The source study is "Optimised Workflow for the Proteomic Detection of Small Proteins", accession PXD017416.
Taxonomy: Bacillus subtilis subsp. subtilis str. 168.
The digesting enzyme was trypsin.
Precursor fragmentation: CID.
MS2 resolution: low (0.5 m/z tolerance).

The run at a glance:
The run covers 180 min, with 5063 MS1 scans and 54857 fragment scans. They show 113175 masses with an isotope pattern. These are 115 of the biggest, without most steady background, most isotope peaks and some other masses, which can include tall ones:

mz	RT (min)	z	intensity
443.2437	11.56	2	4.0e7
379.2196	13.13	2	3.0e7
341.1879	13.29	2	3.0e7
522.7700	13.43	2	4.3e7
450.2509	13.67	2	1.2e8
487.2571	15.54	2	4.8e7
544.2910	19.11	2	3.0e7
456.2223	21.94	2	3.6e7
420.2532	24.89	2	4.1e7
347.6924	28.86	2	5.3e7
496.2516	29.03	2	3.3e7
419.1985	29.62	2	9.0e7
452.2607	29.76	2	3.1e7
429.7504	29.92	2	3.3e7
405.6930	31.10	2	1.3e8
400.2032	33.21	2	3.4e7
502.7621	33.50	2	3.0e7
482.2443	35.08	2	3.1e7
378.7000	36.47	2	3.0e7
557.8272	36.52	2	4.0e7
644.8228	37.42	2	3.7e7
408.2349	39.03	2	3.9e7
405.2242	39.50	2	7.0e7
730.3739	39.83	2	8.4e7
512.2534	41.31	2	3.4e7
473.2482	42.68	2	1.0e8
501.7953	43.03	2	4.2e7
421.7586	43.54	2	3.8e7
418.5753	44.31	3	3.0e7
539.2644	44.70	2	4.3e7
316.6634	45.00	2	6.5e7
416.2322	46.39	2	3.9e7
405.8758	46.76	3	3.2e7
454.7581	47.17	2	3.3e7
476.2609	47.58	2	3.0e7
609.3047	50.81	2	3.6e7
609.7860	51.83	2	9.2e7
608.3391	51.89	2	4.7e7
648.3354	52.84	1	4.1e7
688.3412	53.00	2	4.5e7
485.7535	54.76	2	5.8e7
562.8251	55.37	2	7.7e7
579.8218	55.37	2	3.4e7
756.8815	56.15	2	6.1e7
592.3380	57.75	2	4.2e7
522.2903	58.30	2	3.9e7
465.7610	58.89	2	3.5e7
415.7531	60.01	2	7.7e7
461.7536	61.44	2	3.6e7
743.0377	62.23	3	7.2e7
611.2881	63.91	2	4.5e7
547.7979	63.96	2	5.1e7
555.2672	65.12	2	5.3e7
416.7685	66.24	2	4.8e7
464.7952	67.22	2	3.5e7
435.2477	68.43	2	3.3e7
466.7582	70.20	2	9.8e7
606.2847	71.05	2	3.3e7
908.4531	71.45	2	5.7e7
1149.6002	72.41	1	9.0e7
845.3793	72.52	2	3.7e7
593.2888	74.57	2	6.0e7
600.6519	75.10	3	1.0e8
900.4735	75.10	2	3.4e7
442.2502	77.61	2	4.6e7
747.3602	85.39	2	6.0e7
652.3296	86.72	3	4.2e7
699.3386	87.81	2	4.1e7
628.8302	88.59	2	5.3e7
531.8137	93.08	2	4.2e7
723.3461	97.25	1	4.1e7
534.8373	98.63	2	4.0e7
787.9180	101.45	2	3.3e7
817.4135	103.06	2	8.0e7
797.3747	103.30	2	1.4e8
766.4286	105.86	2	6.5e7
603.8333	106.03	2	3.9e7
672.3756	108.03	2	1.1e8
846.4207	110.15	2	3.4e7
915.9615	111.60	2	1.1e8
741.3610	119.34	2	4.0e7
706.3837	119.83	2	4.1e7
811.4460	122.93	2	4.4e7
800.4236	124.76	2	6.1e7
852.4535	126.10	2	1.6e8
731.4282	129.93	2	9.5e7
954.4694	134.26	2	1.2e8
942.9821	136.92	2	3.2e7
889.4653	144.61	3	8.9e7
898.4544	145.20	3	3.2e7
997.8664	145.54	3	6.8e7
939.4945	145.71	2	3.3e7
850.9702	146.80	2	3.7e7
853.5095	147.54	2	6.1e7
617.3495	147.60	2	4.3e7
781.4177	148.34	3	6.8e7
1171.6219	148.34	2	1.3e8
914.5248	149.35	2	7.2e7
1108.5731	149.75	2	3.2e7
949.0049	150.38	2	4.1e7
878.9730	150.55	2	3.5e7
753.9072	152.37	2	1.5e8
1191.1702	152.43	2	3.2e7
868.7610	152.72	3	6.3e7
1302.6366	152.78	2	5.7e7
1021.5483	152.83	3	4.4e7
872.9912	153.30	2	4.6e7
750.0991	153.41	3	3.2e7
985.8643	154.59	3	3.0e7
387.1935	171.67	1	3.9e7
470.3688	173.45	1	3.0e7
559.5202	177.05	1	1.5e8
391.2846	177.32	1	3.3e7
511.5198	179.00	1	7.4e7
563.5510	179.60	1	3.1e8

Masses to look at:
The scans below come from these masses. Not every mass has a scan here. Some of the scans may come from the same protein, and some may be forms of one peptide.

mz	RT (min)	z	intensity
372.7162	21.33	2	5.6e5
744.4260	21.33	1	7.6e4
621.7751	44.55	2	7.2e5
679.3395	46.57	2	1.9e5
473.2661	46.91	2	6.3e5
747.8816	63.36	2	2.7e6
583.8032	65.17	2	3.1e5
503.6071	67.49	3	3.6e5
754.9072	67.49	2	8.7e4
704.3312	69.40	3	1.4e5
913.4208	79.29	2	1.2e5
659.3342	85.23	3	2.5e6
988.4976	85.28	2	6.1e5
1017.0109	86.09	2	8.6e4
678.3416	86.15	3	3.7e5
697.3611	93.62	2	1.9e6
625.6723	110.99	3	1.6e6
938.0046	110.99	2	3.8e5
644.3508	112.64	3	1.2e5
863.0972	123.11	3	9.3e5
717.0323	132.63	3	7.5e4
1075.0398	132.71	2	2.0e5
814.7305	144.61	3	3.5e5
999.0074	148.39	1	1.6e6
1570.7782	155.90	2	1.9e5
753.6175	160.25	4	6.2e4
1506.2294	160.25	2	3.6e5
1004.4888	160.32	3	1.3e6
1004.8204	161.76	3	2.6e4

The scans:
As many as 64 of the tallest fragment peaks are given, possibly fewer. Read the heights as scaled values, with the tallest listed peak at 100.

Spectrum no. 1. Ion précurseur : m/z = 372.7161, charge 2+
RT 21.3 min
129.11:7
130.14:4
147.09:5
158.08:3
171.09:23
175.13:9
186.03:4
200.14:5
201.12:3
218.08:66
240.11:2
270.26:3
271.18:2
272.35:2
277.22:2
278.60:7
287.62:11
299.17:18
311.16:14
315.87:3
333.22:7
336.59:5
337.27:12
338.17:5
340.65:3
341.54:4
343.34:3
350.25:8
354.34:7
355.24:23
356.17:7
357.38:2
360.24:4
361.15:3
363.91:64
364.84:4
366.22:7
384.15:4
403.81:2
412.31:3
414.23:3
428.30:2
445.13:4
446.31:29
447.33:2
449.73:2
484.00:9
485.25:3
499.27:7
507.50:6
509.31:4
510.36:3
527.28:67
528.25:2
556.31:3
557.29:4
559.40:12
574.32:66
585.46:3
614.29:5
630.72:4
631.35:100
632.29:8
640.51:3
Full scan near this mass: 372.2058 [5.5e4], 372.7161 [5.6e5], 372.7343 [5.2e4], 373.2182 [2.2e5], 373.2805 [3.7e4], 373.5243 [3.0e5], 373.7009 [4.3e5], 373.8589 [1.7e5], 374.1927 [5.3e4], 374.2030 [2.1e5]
Peak labels:
147.09  y1
218.08  y2
333.22  y3
446.31  y4
574.32  y5
287.62  y5++
631.35  y6
171.09  b2
299.17  b3
412.31  b4
527.28  b5
129.11  y1-H2O
200.14  y2-H2O
428.30  y4-H2O
556.31  y5-H2O
557.29  y5-NH3
614.29  y6-NH3
509.31  b5-H2O
363.91  precursor-H2O++
447.33  y4 M+1
528.25  b5 M+1
632.29  y6 M+1
Candidate sequences:
- IGQLDAK (confidence 0.99)
Source protein: Glutamine--fructose-6-phosphate aminotransferase [isomerizing] (glmS, P0CI73)

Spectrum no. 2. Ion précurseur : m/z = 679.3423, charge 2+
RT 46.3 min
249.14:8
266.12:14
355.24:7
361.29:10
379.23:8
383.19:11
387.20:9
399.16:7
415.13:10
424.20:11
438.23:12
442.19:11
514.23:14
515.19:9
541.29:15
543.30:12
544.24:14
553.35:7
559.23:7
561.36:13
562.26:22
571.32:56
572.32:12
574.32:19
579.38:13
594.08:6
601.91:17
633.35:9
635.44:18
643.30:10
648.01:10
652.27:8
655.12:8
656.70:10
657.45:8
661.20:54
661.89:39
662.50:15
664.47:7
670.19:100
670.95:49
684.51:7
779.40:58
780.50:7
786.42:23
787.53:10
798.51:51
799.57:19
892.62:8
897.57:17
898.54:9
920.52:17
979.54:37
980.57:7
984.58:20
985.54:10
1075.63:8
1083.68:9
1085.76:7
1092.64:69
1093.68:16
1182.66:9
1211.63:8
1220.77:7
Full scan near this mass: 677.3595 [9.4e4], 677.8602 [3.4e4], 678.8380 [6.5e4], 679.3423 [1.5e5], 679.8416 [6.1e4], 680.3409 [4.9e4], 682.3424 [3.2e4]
Peak labels:
553.35  y4
779.40  y6
892.62  y7
979.54  y8
1092.64  y9
1220.77  y10
266.12  b2
379.23  b3
579.38  b5
920.52  b8
1083.68  b9
1211.63  b10
664.47  y5-H2O
1075.63  y9-NH3
249.14  b2-NH3
361.29  b3-H2O
561.36  b5-H2O
562.26  b5-NH3
438.23  y3 or a4
670.19  precursor-H2O++
780.50  y6 M+1
980.57  y8 M+1
1093.68  y9 M+1
Candidate sequences:
- HQLSLPEDYQK (confidence 0.99)
Source protein: SPbeta prophage-derived uncharacterized protein YokH (yokH, O31999)

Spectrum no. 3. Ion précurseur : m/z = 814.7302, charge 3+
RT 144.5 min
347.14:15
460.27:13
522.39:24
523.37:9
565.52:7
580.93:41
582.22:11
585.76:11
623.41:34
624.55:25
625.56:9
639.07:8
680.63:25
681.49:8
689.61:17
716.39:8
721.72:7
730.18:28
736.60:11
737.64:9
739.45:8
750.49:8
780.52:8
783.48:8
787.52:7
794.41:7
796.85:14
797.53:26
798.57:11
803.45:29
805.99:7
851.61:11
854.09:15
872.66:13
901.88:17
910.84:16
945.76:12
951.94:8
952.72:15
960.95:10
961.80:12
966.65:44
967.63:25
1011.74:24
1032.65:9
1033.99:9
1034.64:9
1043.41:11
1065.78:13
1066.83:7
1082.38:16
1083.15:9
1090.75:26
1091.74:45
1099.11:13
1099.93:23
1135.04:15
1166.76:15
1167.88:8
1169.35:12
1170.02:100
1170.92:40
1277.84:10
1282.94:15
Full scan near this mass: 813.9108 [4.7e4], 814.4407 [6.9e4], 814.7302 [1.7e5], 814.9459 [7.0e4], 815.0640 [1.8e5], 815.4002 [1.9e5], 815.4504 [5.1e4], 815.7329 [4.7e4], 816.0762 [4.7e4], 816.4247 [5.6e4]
Peak labels:
522.39  y4
623.41  y5
736.60  y6
851.61  y7
966.65  y8
1065.78  y9
1166.76  y10
750.49  b6
565.52  b9++
639.07  b10++
689.61  b11++
796.85  b13++
854.09  b14++
910.84  b15++
960.95  b16++
1099.11  b18++
680.63  b11-H2O++
730.18  b12-H2O++
787.52  b13-H2O++
523.37  y4 M+1
1066.83  y9 M+1
1167.88  y10 M+1
Candidate sequences:
- NFC[Carbamidomethyl]SQLEHIFTVDDLTYLAR (confidence 0.99)
Source protein: DegV domain-containing protein YitS (yitS, P70945)

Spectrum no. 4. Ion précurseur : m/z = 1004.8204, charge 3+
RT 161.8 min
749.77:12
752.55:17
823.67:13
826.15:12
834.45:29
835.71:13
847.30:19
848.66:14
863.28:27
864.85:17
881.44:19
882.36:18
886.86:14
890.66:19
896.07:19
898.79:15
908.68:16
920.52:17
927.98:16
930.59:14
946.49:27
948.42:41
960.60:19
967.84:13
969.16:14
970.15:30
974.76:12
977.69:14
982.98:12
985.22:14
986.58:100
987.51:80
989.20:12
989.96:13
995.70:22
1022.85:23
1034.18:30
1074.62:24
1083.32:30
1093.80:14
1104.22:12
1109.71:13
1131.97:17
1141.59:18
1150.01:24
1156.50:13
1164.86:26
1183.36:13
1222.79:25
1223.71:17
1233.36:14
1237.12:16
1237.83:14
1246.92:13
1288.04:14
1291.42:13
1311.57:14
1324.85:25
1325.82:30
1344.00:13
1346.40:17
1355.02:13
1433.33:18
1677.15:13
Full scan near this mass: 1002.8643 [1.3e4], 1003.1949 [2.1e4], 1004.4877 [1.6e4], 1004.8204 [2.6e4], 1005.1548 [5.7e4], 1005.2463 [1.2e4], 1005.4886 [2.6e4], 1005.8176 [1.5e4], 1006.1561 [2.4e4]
Peak labels:
752.55  y6
881.44  y7
920.52  y16++
970.15  y17++
1034.18  y18++
847.30  b8
946.49  b9
1074.62  b10
1346.40  b25++ or y24-H2O++
Candidate sequences:
- SDTDTEVVVQVIEQFVN[Deamidated]GGLETEEAFR (confidence 0.40)
- SDTDTEVVVQVIEQFVNGGLETEEAFR picked at isotope +1 (confidence 0.05)
- something else (confidence 0.55)
Source protein: Glutamine--fructose-6-phosphate aminotransferase [isomerizing] (glmS, P0CI73), if the peptide is right

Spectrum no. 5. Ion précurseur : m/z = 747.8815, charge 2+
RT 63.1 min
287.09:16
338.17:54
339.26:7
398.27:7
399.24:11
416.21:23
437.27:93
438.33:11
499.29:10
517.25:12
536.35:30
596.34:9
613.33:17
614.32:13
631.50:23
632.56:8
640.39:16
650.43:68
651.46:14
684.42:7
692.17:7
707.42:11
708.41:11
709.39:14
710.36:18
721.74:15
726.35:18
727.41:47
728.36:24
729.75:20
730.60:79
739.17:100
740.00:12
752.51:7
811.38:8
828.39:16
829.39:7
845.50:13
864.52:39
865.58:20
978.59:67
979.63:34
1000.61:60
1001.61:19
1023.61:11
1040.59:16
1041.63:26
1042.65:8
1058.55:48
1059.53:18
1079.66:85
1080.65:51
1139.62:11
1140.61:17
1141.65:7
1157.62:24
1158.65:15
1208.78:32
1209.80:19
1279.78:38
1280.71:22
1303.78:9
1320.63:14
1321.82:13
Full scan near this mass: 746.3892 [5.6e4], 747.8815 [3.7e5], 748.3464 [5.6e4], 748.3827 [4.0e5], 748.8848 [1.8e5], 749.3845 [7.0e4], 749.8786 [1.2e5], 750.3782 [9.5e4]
Peak labels:
338.17  y2
437.27  y3
536.35  y4
650.43  y5
864.52  y7
978.59  y8
1079.66  y9
1208.78  y10
1279.78  y11
640.39  y11++
287.09  b3
416.21  b4
517.25  b5
845.50  b8
1058.55  b10
1157.62  b11
1320.63  b12
398.27  b4-H2O
399.24  b4-NH3
499.29  b5-H2O
613.33  b6-H2O
726.35  b7-H2O
828.39  b8-NH3
1040.59  b10-H2O
1139.62  b11-H2O
1140.61  b11-NH3
739.17  precursor-H2O++
438.33  y3 M+1
651.46  y5 M+1
829.39  b8-NH3 M+1
865.58  y7 M+1
979.63  y8 M+1
1059.53  b10 M+1
1080.65  y9 M+1
1141.65  b11-NH3 M+1
1158.65  b11 M+1
1209.80  y10 M+1
1280.71  y11 M+1
1321.82  b12 M+1
Candidate sequences:
- TNAETNLTNVVYR (confidence 0.99)
Source protein: Ribosome hibernation promotion factor (yvyD, P28368)

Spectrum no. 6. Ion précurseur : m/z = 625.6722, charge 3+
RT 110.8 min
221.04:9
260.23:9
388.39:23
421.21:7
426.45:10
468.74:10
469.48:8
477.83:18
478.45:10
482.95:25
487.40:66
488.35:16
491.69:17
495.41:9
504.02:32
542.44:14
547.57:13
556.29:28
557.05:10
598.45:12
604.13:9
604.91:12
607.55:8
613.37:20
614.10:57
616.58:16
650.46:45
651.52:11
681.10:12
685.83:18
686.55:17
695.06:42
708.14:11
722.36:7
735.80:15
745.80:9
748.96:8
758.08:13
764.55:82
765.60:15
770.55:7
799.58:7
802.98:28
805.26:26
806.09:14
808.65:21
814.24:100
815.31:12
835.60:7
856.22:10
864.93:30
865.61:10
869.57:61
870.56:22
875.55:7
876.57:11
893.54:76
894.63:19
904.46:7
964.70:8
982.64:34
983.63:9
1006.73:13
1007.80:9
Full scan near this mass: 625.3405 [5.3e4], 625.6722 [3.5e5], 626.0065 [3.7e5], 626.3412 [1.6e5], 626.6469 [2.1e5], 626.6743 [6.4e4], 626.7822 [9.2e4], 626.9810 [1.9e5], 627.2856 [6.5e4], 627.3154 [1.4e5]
Peak labels:
260.23  y2
388.39  y3
487.40  y4
650.46  y5
764.55  y6
893.54  y7
1006.73  y8
504.02  y8++
708.14  y12++
814.24  y14++
598.45  b5
770.55  b7
869.57  b8
982.64  b9
556.29  b10++
613.37  b11++
695.06  b12++
808.65  b14++
469.48  y4-H2O
875.55  y7-H2O
876.57  y7-NH3
426.45  b8-H2O++
482.95  b9-H2O++
547.57  b10-H2O++
799.58  b14-H2O++
864.93  b15++ or y15++
488.35  y4 M+1
651.52  y5 M+1
765.60  y6 M+1
870.56  b8 M+1
894.63  y7 M+1
983.63  b9 M+1
1007.80  y8 M+1
Candidate sequences:
- FTLVHN[Deamidated]GVIENYVQLK (confidence 0.95)
Source protein: Glutamine--fructose-6-phosphate aminotransferase [isomerizing] (glmS, P0CI73)

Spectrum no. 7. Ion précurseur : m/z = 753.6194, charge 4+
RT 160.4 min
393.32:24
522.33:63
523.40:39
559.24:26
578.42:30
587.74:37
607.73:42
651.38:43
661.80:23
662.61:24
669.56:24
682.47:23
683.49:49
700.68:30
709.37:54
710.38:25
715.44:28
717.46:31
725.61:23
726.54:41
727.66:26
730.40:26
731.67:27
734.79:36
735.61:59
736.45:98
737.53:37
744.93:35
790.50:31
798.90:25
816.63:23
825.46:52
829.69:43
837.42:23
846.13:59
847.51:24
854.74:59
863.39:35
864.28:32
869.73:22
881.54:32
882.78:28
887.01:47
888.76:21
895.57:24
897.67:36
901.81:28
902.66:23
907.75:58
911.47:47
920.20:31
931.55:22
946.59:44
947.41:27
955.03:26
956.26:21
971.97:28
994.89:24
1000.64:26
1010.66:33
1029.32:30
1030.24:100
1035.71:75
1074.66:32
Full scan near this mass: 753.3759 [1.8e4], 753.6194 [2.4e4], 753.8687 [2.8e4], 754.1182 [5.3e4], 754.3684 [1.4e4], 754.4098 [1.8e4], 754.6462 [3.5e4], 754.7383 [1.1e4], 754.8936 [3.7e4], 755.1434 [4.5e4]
Peak labels:
393.32  y3
522.33  y4
651.38  y5
881.54  y7
734.79  y13++
798.90  y14++
863.39  y15++
920.20  y16++
847.51  b8
946.59  b9
1074.66  b10
846.13  b15++
895.57  b16++
730.40  b7-H2O
1000.64  b19-H2O++
947.41  b9 M+1
Candidate sequences:
- SDTDTEVVVQVIEQFVNGGLETEEAFR (confidence 0.99)
Source protein: Glutamine--fructose-6-phosphate aminotransferase [isomerizing] (glmS, P0CI73)

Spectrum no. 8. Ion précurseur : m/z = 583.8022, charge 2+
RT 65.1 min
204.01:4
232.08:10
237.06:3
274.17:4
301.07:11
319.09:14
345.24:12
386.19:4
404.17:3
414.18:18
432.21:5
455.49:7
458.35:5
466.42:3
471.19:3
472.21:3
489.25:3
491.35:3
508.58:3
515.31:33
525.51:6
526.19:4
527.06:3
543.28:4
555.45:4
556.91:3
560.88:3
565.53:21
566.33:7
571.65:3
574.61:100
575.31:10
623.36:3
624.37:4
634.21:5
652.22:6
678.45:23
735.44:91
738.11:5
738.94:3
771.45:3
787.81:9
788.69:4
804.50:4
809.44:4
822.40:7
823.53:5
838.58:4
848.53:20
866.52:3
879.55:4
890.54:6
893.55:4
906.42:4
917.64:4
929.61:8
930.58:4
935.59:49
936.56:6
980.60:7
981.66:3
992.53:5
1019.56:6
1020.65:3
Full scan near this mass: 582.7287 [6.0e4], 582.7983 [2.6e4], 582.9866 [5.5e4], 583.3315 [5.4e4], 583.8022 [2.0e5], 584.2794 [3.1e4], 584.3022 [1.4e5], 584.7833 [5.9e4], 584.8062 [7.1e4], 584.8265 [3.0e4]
Peak labels:
274.17  y2
345.24  y3
458.35  y4
515.31  y5
678.45  y6
735.44  y7
848.53  y8
935.59  y9
232.08  b2
319.09  b3
432.21  b4
489.25  b5
652.22  b6
822.40  b8
893.55  b9
992.53  b10
301.07  b3-H2O
414.18  b4-H2O
471.19  b5-H2O
634.21  b6-H2O
204.01  a2
404.17  a4
574.61  precursor-H2O++
823.53  b8 M+1
936.56  y9 M+1
Candidate sequences:
- C[Carbamidomethyl]ASLGYGLAVR (confidence 0.99)
Source protein: DegV domain-containing protein YitS (yitS, P70945)

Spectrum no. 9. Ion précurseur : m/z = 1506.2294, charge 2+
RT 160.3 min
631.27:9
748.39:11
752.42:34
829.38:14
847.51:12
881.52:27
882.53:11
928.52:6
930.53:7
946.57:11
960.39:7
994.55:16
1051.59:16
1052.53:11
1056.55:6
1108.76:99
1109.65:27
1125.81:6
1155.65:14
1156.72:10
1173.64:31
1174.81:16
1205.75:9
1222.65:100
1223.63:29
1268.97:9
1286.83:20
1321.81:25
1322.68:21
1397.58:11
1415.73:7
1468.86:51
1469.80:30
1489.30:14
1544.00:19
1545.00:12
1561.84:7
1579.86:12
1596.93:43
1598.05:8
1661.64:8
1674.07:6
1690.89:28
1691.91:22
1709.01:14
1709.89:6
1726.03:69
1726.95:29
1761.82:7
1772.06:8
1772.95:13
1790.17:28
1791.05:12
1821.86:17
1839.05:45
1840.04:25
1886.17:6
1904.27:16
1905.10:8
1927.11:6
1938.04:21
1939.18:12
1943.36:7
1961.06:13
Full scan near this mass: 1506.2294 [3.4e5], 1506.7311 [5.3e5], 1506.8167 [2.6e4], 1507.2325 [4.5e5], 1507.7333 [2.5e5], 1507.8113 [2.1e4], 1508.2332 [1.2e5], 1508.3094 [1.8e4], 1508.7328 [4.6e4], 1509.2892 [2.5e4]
Same neutral mass as scan 7, at another charge and at about the same time. Recurring here: scan 7's b8, b9 and y7.
Peak labels:
752.42  y6
881.52  y7
994.55  y8
1051.59  y9
1108.76  y10
1222.65  y11
1321.81  y12
1468.86  y13
1596.93  y14
1726.03  y15
1839.05  y16
1938.04  y17
748.39  b7
847.51  b8
946.57  b9
1173.64  b11
1286.83  b12
1415.73  b13
1544.00  b14
1690.89  b15
1790.17  b16
1904.27  b17
1961.06  b18
1205.75  y11-NH3
1579.86  y14-NH3
1709.01  y15-NH3
631.27  b6-H2O
829.38  b8-H2O
928.52  b9-H2O
1056.55  b10-H2O
1155.65  b11-H2O
1268.97  b12-H2O
1674.07  b15-NH3
1772.06  b16-H2O
1772.95  b16-NH3
1886.17  b17-H2O
882.53  y7 M+1
1052.53  y9 M+1
1109.65  y10 M+1
1174.81  b11 M+1
1223.63  y11 M+1
1322.68  y12 M+1
1469.80  y13 M+1
1545.00  b14 M+1
1598.05  y14 M+1
1691.91  b15 M+1
1709.89  y15-NH3 M+1
1726.95  y15 M+1
1791.05  b16 M+1
1840.04  y16 M+1
1905.10  b17 M+1
1939.18  y17 M+1
Candidate sequences:
- SDTDTEVVVQVIEQFVNGGLETEEAFR (confidence 0.99)
Source protein: Glutamine--fructose-6-phosphate aminotransferase [isomerizing] (glmS, P0CI73)

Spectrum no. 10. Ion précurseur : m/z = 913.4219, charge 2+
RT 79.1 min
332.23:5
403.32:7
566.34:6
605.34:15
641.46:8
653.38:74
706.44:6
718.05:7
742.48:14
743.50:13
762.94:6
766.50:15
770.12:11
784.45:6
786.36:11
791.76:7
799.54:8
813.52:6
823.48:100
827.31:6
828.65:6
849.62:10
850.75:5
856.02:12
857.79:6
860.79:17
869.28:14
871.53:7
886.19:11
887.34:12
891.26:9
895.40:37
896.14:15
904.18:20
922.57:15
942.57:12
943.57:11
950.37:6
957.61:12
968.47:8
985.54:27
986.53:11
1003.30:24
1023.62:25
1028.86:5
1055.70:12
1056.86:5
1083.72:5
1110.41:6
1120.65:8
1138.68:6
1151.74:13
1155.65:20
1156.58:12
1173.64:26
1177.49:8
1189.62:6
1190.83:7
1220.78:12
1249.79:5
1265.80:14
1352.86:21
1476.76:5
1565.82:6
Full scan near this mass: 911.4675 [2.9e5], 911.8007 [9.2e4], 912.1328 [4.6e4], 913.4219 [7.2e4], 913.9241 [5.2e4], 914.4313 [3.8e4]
Peak labels:
332.23  y3
403.32  y4
566.34  y5
653.38  y6
766.50  y7
823.48  y8
922.57  y9
1023.62  y10
1151.74  y11
1265.80  y12
1352.86  y13
770.12  y14++
1003.30  b9
1173.64  b11
1565.82  b15
786.36  b7-NH3
887.34  b8-NH3
985.54  b9-H2O
1155.65  b11-H2O
1476.76  b14-H2O
Candidate sequences:
- GDDWSNQTVGISYAANK (confidence 0.99)
Source protein: DegV domain-containing protein YitS (yitS, P70945)

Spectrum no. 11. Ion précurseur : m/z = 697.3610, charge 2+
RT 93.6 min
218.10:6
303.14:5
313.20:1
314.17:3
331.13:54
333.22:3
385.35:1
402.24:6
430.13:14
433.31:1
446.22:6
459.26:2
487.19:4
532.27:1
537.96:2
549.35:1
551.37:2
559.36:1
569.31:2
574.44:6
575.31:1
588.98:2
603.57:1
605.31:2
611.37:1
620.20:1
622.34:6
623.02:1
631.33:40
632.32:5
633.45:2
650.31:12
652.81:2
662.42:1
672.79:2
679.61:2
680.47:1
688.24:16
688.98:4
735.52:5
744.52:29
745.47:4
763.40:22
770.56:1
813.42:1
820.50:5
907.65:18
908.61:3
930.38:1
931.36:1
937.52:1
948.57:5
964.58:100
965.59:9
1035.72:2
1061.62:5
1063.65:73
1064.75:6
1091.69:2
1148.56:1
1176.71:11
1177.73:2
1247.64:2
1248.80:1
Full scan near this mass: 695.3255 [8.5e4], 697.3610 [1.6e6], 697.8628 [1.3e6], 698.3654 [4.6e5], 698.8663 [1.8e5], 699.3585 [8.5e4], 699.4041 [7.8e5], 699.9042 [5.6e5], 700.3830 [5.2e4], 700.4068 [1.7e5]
Against scan 1, the neutral mass is about 649.29 Da heavier. Recurring here: that scan's y3, y4, y5 and y6. Shifted by that mass: scan 1's b2 to 820.50 (b8 here), b3 to 948.57 (b9 here), b4 to 1061.62 (b10 here).
Peak labels:
333.22  y3
446.22  y4
574.44  y5
631.33  y6
744.52  y7
907.65  y8
964.58  y9
1063.65  y10
1176.71  y11
218.10  b2
331.13  b3
430.13  b4
487.19  b5
650.31  b6
763.40  b7
820.50  b8
948.57  b9
1061.62  b10
1247.64  b12
314.17  b3-NH3
303.14  a3
402.24  a4
459.26  a5
622.34  a6
735.52  a7
688.24  precursor-H2O++
575.31  y5 M+1
908.61  y8 M+1
965.59  y9 M+1
1064.75  y10 M+1
1177.73  y11 M+1
1248.80  b12 M+1
Candidate sequences:
- C[Carbamidomethyl]GIVGYIGQLDAK (confidence 0.99)
Source protein: Glutamine--fructose-6-phosphate aminotransferase [isomerizing] (glmS, P0CI73)

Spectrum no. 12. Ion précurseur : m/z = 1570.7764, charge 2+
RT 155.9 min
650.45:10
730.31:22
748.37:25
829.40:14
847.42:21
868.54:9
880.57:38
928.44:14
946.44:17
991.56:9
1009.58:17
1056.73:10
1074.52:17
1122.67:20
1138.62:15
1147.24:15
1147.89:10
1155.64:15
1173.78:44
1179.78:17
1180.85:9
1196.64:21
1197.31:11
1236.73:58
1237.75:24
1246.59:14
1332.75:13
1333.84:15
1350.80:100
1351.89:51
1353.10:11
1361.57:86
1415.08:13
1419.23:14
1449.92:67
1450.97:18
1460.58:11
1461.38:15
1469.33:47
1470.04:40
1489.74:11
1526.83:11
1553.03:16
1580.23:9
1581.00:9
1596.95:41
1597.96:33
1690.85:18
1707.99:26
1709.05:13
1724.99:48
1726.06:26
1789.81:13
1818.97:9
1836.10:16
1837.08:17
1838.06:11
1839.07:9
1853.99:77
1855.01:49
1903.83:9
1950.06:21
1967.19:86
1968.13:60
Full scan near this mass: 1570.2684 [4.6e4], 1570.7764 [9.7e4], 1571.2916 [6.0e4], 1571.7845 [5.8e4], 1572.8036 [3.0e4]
Peak labels:
650.45  y5
880.57  y7
1009.58  y8
1122.67  y9
1179.78  y10
1236.73  y11
1350.80  y12
1449.92  y13
1596.95  y14
1724.99  y15
1853.99  y16
1967.19  y17
1147.24  y20++
1196.64  y21++
1361.57  y24++
1469.33  y26++
748.37  b7
847.42  b8
946.44  b9
1074.52  b10
1173.78  b11
1690.85  b15
991.56  y8-H2O
1332.75  y12-H2O
1333.84  y12-NH3
1707.99  y15-NH3
1950.06  y17-NH3
730.31  b7-H2O
829.40  b8-H2O
928.44  b9-H2O
1056.73  b10-H2O
1155.64  b11-H2O
1526.83  b14-NH3 or y27++
1180.85  y10 M+1
1237.75  y11 M+1
1351.89  y12 M+1
1450.97  y13 M+1
1597.96  y14 M+1
1709.05  y15-NH3 M+1
1726.06  y15 M+1
1855.01  y16 M+1
1968.13  y17 M+1
Candidate sequences:
- SDTDTEVVVQVIEQFVNGGLETEEAFRK picked at isotope +1 (confidence 0.99)
Source protein: Glutamine--fructose-6-phosphate aminotransferase [isomerizing] (glmS, P0CI73)

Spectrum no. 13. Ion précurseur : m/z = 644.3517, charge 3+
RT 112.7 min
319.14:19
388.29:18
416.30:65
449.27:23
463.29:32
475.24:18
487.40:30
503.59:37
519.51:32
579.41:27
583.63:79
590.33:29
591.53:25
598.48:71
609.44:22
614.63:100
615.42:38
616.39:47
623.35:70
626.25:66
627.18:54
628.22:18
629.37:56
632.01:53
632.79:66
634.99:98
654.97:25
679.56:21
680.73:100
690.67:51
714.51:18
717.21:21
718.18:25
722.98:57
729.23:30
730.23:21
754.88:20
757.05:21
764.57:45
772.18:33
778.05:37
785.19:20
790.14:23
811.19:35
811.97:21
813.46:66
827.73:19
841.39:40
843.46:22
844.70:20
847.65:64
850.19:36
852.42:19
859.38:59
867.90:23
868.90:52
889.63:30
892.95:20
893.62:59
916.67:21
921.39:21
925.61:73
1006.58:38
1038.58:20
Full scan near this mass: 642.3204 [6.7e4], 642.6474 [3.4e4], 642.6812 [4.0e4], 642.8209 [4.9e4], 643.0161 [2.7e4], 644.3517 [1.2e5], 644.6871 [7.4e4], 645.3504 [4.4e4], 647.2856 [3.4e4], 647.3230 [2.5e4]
Relative to scan 6, this peptide measures about 56.04 Da heavier. Shared peaks include scan 6's y3, y4, y6, y7 and y8. Shifted by that mass, divided by the ion's charge: scan 6's b8 to 925.61, b9 to 1038.58, b12++ to 722.98.
Peak labels:
388.29  y3
487.40  y4
764.57  y6
893.62  y7
1006.58  y8
757.05  y13++
813.46  y14++
925.61  b8
463.29  b8++
1038.58  b9
722.98  b12++
892.95  b15++
827.73  b14-H2O++
Candidate sequences:
- [Carbamidomethyl]-FTLVHNGVIENYVQLK (confidence 0.70)
- something else (confidence 0.30)
Source protein: Glutamine--fructose-6-phosphate aminotransferase [isomerizing] (glmS, P0CI73), if the peptide is right

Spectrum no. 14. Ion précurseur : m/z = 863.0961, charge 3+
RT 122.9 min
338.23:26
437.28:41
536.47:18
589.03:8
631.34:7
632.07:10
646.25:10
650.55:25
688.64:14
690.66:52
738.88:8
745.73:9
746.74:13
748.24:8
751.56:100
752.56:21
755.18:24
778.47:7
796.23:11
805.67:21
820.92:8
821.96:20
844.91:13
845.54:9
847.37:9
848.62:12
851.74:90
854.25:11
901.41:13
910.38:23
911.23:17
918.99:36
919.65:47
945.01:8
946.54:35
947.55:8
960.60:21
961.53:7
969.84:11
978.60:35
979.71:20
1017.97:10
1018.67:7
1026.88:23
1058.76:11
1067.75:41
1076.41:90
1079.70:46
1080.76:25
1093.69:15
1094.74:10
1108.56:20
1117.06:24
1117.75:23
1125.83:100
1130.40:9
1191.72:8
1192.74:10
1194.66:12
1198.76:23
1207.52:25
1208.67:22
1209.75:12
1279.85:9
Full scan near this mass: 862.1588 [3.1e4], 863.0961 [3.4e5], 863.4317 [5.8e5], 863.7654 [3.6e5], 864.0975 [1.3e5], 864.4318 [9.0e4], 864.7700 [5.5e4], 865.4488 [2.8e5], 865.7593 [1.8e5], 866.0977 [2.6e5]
Relative to scan 5, this peptide measures about 1092.52 Da heavier. Shared peaks include that scan's y2, y3, y4, y5, y8, y9, y10 and y11.
Peak labels:
338.23  y2
437.28  y3
536.47  y4
650.55  y5
751.56  y6
978.60  y8
1079.70  y9
1208.67  y10
1279.85  y11
748.24  y13++
847.37  b7
946.54  b8
1093.69  b9
1194.66  b10
690.66  b12++
755.18  b13++
805.67  b14++
918.99  b16++
969.84  b17++
1026.88  b18++
1076.41  b19++
1125.83  b20++
1191.72  y10-NH3
631.34  y11-H2O++
960.60  y8-H2O or b17-H2O++
752.56  y6 M+1
947.55  b8 M+1
979.71  y8 M+1
1080.76  y9 M+1
1094.74  b9 M+1
1209.75  y10 M+1
Candidate sequences:
- MLGHNFFVFTNAETNLTNVVYR (confidence 0.99)
Source protein: Ribosome hibernation promotion factor (yvyD, P28368)

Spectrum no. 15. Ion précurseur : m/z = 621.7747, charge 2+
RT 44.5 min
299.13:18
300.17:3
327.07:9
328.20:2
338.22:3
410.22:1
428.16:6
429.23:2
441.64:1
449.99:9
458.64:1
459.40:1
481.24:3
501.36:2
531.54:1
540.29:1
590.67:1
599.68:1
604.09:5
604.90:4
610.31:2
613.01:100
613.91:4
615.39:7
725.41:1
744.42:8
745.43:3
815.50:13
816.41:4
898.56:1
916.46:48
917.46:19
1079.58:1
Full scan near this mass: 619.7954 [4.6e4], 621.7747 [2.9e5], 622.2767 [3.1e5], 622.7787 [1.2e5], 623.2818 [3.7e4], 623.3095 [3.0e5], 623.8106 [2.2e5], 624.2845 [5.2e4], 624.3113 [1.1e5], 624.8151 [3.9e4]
Peak labels:
338.22  y2
501.36  y3
615.39  y4
744.42  y5
815.50  y6
916.46  y7
327.07  b2
428.16  b3
449.99  y7-H2O++
481.24  b4-H2O
299.13  a2
613.01  precursor-H2O++
429.23  b3 M+1
745.43  y5 M+1
816.41  y6 M+1
917.46  y7 M+1
Candidate sequences:
- YYTAENYYR (confidence 0.99)
Source protein: SPbeta prophage-derived uncharacterized protein YokH (yokH, O31999) (or a close relative)

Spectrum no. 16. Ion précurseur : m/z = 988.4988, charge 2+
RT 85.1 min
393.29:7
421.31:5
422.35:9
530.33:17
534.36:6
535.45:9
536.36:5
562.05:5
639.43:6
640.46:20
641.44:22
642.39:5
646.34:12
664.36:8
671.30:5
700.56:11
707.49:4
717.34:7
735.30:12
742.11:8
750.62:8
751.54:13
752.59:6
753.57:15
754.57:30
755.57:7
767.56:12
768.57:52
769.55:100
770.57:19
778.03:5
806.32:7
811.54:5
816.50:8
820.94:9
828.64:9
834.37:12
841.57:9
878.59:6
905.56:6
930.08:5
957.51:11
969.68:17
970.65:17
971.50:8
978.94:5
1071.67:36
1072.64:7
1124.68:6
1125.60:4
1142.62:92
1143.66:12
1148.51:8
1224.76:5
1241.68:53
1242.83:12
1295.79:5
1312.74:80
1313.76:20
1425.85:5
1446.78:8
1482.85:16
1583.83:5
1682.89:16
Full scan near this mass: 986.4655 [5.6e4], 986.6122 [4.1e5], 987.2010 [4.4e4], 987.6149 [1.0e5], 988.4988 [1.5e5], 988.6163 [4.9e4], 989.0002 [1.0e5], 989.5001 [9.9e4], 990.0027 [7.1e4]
Peak labels:
393.29  y3
530.33  y4
700.56  y6
828.64  y7
957.51  y8
1071.67  y9
1142.62  y10
1241.68  y11
1312.74  y12
1425.85  y13
1482.85  y14
742.11  y14++
820.94  y16++
878.59  y17++
664.36  b7
735.30  b8
834.37  b9
905.56  b10
1148.51  b12
1446.78  b15
1583.83  b16
1682.89  b17
811.54  y7-NH3
1124.68  y10-H2O
1224.76  y11-NH3
1295.79  y12-NH3
768.57  y15-H2O++
646.34  b7-H2O
717.34  b8-H2O
816.50  b9-H2O
707.49  a8
1072.64  y9 M+1
1143.66  y10 M+1
1242.83  y11 M+1
1313.76  y12 M+1
Candidate sequences:
- GYDSAGIAVANEQGIHVFK (confidence 0.99)
Source protein: Glutamine--fructose-6-phosphate aminotransferase [isomerizing] (glmS, P0CI73)

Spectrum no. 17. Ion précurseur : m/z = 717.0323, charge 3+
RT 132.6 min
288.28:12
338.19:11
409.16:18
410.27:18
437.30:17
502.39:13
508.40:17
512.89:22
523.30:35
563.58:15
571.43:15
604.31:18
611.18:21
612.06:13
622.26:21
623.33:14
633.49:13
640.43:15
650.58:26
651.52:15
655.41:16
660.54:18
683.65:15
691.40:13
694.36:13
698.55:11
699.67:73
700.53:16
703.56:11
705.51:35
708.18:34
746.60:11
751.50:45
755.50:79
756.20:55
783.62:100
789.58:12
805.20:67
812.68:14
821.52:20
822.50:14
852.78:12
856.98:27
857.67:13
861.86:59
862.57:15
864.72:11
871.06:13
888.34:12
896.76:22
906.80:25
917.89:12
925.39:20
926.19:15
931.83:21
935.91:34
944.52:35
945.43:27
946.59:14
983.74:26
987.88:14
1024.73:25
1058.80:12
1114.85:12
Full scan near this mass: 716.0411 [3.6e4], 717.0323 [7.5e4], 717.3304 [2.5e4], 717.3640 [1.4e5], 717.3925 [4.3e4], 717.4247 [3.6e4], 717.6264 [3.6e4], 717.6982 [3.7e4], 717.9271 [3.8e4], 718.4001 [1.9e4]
Against scan 14, this peptide measures about 438.19 Da lighter. Recurring here: scan 14's y2, y3, y5 and y6. Moved by the same mass, divided by the ion's charge: that scan's b7 to 409.16 (b3 here), b8 to 508.40 (b4 here), b9 to 655.41 (b5 here), b10 to 756.20 (b6 here), b16++ to 699.67 (b12++ here).
Peak labels:
338.19  y2
437.30  y3
650.58  y5
751.50  y6
864.72  y7
640.43  y11++
821.52  y14++
871.06  y15++
944.52  y16++
409.16  b3
508.40  b4
655.41  b5
756.20  b6
699.67  b12++
856.98  b15++
906.80  b16++
Candidate sequences:
- NFFVFTNAETNLTNVVYR (confidence 0.99)
Source protein: Ribosome hibernation promotion factor (yvyD, P28368)

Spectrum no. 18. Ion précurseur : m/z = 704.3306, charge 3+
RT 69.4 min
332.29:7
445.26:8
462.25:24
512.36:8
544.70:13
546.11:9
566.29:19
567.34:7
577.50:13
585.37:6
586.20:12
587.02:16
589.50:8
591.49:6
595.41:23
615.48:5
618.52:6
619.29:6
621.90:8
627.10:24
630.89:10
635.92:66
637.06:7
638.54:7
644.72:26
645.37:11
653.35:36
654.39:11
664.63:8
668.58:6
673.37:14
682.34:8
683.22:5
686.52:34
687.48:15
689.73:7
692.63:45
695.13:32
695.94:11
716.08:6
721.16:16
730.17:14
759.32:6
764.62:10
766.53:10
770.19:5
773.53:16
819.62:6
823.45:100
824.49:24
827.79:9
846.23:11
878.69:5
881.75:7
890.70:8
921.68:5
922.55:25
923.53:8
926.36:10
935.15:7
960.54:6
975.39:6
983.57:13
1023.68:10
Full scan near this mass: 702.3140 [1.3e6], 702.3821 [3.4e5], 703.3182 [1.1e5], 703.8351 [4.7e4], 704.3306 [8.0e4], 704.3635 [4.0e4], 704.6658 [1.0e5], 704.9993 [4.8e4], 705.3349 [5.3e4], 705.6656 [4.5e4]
Compared with scan 10, this peptide measures about 285.14 Da heavier. Shared peaks include scan 10's y3, y5, y6, y7, y8, y9 and y10.
Peak labels:
332.29  y3
566.29  y5
653.35  y6
766.53  y7
823.45  y8
922.55  y9
462.25  y9++
1023.68  y10
512.36  y10++
759.32  b6
960.54  b8
544.70  b9++
595.41  b10++
644.72  b11++
673.37  b12++
730.17  b13++
773.53  b14++
635.92  b11-H2O++
654.39  y6 M+1
824.49  y8 M+1
923.53  y9 M+1
Candidate sequences:
- ERGDDWSNQTVGISYAANK (confidence 0.99)
Source protein: DegV domain-containing protein YitS (yitS, P70945)

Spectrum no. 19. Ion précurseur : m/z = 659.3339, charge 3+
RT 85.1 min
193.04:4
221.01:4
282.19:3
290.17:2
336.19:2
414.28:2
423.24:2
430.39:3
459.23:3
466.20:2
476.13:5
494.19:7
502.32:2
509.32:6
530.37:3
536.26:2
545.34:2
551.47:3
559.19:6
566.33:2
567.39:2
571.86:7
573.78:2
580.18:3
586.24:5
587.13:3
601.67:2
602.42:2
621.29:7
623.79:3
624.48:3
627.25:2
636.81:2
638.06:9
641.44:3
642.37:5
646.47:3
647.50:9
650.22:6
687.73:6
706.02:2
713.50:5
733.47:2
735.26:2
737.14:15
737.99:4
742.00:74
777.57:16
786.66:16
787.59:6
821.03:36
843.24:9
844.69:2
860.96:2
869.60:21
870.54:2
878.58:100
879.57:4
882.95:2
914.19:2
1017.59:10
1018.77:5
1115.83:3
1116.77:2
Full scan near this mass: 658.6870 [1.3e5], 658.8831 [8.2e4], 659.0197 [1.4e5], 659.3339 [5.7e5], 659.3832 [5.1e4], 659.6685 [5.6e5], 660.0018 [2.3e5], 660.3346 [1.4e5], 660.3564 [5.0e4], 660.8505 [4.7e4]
The same neutral mass as scan 16, at another charge and at about the same time. The peaks in common include scan 16's y4, y14++, y16++ and y17++.
Peak labels:
530.37  y4
571.86  y10++
621.29  y11++
713.50  y13++
742.00  y14++
777.57  y15++
821.03  y16++
878.58  y17++
221.01  b2
336.19  b3
494.19  b5
869.60  y17-H2O++
193.04  a2
Candidate sequences:
- GYDSAGIAVANEQGIHVFK (confidence 0.99)
Source protein: Glutamine--fructose-6-phosphate aminotransferase [isomerizing] (glmS, P0CI73)

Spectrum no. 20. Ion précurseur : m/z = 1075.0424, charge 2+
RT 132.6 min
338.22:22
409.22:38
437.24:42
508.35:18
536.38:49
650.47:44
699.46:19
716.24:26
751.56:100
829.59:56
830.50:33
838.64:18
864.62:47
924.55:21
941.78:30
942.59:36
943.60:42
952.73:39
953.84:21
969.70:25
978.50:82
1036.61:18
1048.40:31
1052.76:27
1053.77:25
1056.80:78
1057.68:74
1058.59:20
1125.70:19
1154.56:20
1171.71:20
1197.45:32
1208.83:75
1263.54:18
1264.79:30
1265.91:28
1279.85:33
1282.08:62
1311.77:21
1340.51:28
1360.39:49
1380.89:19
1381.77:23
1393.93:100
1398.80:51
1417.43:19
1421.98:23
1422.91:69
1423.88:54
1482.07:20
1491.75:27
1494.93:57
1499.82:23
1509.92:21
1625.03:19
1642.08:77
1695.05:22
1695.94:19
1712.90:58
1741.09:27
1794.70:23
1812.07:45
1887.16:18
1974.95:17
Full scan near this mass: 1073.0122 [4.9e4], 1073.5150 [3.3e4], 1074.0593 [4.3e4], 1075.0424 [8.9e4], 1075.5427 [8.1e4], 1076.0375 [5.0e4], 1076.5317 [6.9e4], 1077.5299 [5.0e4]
Same neutral mass as scan 17, in a different charge state and at about the same time. The peaks in common include that scan's b3, b4, y2, y3, y5, y6 and y7.
Peak labels:
338.22  y2
437.24  y3
536.38  y4
650.47  y5
751.56  y6
864.62  y7
978.50  y8
1208.83  y10
1279.85  y11
1393.93  y12
1494.93  y13
1642.08  y14
1741.09  y15
409.22  b3
508.35  b4
941.78  b8
1171.71  b10
1398.80  b12
1499.82  b13
1712.90  b15
1812.07  b16
1974.95  b17
1625.03  y14-NH3
924.55  b8-NH3
1052.76  b9-H2O
1154.56  b10-NH3
1380.89  b12-H2O
1381.77  b12-NH3
1695.05  b15-H2O
Candidate sequences:
- NFFVFTNAETNLTNVVYR (confidence 0.99)
Source protein: Ribosome hibernation promotion factor (yvyD, P28368)

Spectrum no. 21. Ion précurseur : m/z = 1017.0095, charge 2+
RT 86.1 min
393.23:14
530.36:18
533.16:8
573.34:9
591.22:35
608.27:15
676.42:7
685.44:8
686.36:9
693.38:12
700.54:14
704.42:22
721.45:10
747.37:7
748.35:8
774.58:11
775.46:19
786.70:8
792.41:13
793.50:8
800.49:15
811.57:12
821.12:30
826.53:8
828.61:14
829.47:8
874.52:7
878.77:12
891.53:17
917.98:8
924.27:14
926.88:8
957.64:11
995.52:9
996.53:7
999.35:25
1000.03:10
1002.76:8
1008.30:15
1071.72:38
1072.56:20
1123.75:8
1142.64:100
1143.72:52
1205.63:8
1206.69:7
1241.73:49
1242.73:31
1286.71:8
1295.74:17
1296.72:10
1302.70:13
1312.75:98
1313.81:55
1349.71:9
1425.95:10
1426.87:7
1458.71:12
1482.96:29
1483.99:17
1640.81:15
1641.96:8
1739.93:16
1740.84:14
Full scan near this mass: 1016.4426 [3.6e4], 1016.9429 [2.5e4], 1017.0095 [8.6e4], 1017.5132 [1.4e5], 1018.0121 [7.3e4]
Peak labels:
530.36  y4
700.54  y6
828.61  y7
957.64  y8
1071.72  y9
1142.64  y10
1241.73  y11
1312.75  y12
1425.95  y13
1482.96  y14
878.77  y17++
608.27  b6
721.45  b7
792.41  b8
891.53  b9
1205.63  b12
1640.81  b16
1739.93  b17
811.57  y7-NH3
1295.74  y12-NH3
533.16  b5-H2O
874.52  b9-NH3
693.38  a7
393.23  b3 or y3
821.12  y16++ or b16++
1008.30  precursor-H2O++
793.50  b8 M+1
829.47  y7 M+1
1072.56  y9 M+1
1143.72  y10 M+1
1206.69  b12 M+1
1242.73  y11 M+1
1296.72  y12-NH3 M+1
1313.81  y12 M+1
1426.87  y13 M+1
1483.99  y14 M+1
1641.96  b16 M+1
1740.84  b17 M+1
Candidate sequences:
- [Carbamidomethyl]-GYDSAGIAVANEQGIHVFK (confidence 0.45)
- GYD[Carbamidomethyl]SAGIAVANEQGIHVFK (confidence 0.05)
- something else (confidence 0.50)
Source protein: Glutamine--fructose-6-phosphate aminotransferase [isomerizing] (glmS, P0CI73), if the peptide is right

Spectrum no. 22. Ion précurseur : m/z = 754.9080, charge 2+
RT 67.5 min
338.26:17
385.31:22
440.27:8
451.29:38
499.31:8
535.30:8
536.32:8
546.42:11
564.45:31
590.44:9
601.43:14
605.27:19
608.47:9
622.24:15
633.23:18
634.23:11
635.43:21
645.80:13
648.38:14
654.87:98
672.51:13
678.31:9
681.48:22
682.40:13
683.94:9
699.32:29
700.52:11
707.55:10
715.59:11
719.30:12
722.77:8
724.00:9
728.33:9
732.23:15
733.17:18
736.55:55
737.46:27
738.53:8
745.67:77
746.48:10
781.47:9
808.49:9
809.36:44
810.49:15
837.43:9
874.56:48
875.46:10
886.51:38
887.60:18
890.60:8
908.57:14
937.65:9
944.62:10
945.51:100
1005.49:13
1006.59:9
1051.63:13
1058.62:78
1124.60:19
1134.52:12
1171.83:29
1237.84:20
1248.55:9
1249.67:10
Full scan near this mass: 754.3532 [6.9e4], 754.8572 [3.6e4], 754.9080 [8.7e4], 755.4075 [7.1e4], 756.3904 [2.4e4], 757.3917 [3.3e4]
Peak labels:
385.31  y3
601.43  y5
672.51  y6
874.56  y8
945.51  y9
1058.62  y10
1171.83  y11
654.87  y12++
338.26  b3
451.29  b4
564.45  b5
635.43  b6
837.43  b8
908.57  b9
1124.60  b11
1237.84  b12
546.42  b5-H2O
890.60  b9-H2O
536.32  a5
745.67  precursor-H2O++
875.46  y8 M+1
Candidate sequences:
- TVHLIADSATDLPR (confidence 0.99)
Source protein: DegV domain-containing protein YitS (yitS, P70945)

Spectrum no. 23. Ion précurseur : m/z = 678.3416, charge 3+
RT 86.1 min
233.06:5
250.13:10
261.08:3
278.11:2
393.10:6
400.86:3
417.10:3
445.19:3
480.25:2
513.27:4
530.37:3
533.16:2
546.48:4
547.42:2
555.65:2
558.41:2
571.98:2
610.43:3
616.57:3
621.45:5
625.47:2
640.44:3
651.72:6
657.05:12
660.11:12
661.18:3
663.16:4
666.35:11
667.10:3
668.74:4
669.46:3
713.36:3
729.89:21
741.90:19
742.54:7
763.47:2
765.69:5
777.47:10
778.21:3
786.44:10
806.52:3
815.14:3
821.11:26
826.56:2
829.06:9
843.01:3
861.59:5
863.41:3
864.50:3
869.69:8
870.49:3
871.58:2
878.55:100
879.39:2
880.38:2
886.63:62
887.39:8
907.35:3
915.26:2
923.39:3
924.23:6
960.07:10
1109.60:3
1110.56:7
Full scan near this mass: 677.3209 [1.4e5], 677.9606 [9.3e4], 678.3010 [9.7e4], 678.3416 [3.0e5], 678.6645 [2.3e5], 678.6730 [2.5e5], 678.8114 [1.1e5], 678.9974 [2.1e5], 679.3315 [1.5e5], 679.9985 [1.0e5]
Against scan 16, the neutral mass is about 57.02 Da heavier. Recurring here: scan 16's y4, y14++ and y17++.
Peak labels:
530.37  y4
571.98  y10++
621.45  y11++
657.05  y12++
713.36  y13++
741.90  y14++
777.47  y15++
878.55  y17++
960.07  y18++
278.11  b2
393.10  b3
480.25  b4
869.69  y17-H2O++
533.16  b5-H2O
250.13  a2
821.11  y16++ or b16++
Candidate sequences:
- [Carbamidomethyl]-GYDSAGIAVANEQGIHVFK (confidence 0.75)
- something else (confidence 0.25)
Source protein: Glutamine--fructose-6-phosphate aminotransferase [isomerizing] (glmS, P0CI73), if the peptide is right

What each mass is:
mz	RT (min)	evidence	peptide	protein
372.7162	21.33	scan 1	IGQLDAK	glmS
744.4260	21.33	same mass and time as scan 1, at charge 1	IGQLDAK	glmS
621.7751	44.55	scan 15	YYTAENYYR	yokH (or a close relative)
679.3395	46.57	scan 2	HQLSLPEDYQK	yokH
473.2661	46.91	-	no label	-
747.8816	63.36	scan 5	TNAETNLTNVVYR	yvyD
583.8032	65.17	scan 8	C[Carbamidomethyl]ASLGYGLAVR	yitS
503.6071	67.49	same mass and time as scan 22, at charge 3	TVHLIADSATDLPR	yitS
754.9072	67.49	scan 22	TVHLIADSATDLPR	yitS
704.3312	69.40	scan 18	ERGDDWSNQTVGISYAANK	yitS
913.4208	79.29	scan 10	GDDWSNQTVGISYAANK	yitS
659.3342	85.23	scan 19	GYDSAGIAVANEQGIHVFK	glmS
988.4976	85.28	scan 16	GYDSAGIAVANEQGIHVFK	glmS
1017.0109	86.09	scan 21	[Carbamidomethyl]-GYDSAGIAVANEQGIHVFK (only a guess)	glmS, if the peptide is right
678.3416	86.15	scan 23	[Carbamidomethyl]-GYDSAGIAVANEQGIHVFK (uncertain)	glmS, if the peptide is right
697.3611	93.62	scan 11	C[Carbamidomethyl]GIVGYIGQLDAK	glmS
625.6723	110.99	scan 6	FTLVHN[Deamidated]GVIENYVQLK	glmS
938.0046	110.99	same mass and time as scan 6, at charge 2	FTLVHN[Deamidated]GVIENYVQLK	glmS
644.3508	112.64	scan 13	[Carbamidomethyl]-FTLVHNGVIENYVQLK (uncertain)	glmS, if the peptide is right
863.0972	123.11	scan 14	MLGHNFFVFTNAETNLTNVVYR	yvyD
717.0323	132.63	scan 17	NFFVFTNAETNLTNVVYR	yvyD
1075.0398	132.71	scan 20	NFFVFTNAETNLTNVVYR	yvyD
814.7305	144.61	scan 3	NFC[Carbamidomethyl]SQLEHIFTVDDLTYLAR	yitS
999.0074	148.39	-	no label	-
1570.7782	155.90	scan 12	SDTDTEVVVQVIEQFVNGGLETEEAFRK picked at isotope +1	glmS
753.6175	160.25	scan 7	SDTDTEVVVQVIEQFVNGGLETEEAFR	glmS
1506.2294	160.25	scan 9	SDTDTEVVVQVIEQFVNGGLETEEAFR	glmS
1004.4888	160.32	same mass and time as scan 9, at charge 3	SDTDTEVVVQVIEQFVNGGLETEEAFR	glmS
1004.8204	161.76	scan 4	SDTDTEVVVQVIEQFVN[Deamidated]GGLETEEAFR (only a guess)	glmS, if the peptide is right

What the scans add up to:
- Scans 1, 6, 7, 9, 11, 12, 16 and 19: 6 peptides of Glutamine--fructose-6-phosphate aminotransferase [isomerizing] (glmS, P0CI73). These scans cover residues 2-14, 28-46, 94-109 and 120-147 of its 600 residues. Scans 4, 13, 21 and 23 may belong here too.
- Scans 2 and 15: 2 peptides of SPbeta prophage-derived uncharacterized protein YokH (yokH, O31999). These scans cover residues 55-65 and 175-183 of its 185 residues. 1 of the peptides could also come from a close relative.
- Scans 3, 8, 10, 18 and 22: 5 peptides of DegV domain-containing protein YitS (yitS, P70945). These scans cover residues 2-15, 121-131, 152-171 and 221-239 of its 283 residues.
- Scans 5, 14, 17 and 20: 3 peptides of Ribosome hibernation promotion factor (yvyD, P28368). These scans cover residues 155-176 of its 189 residues.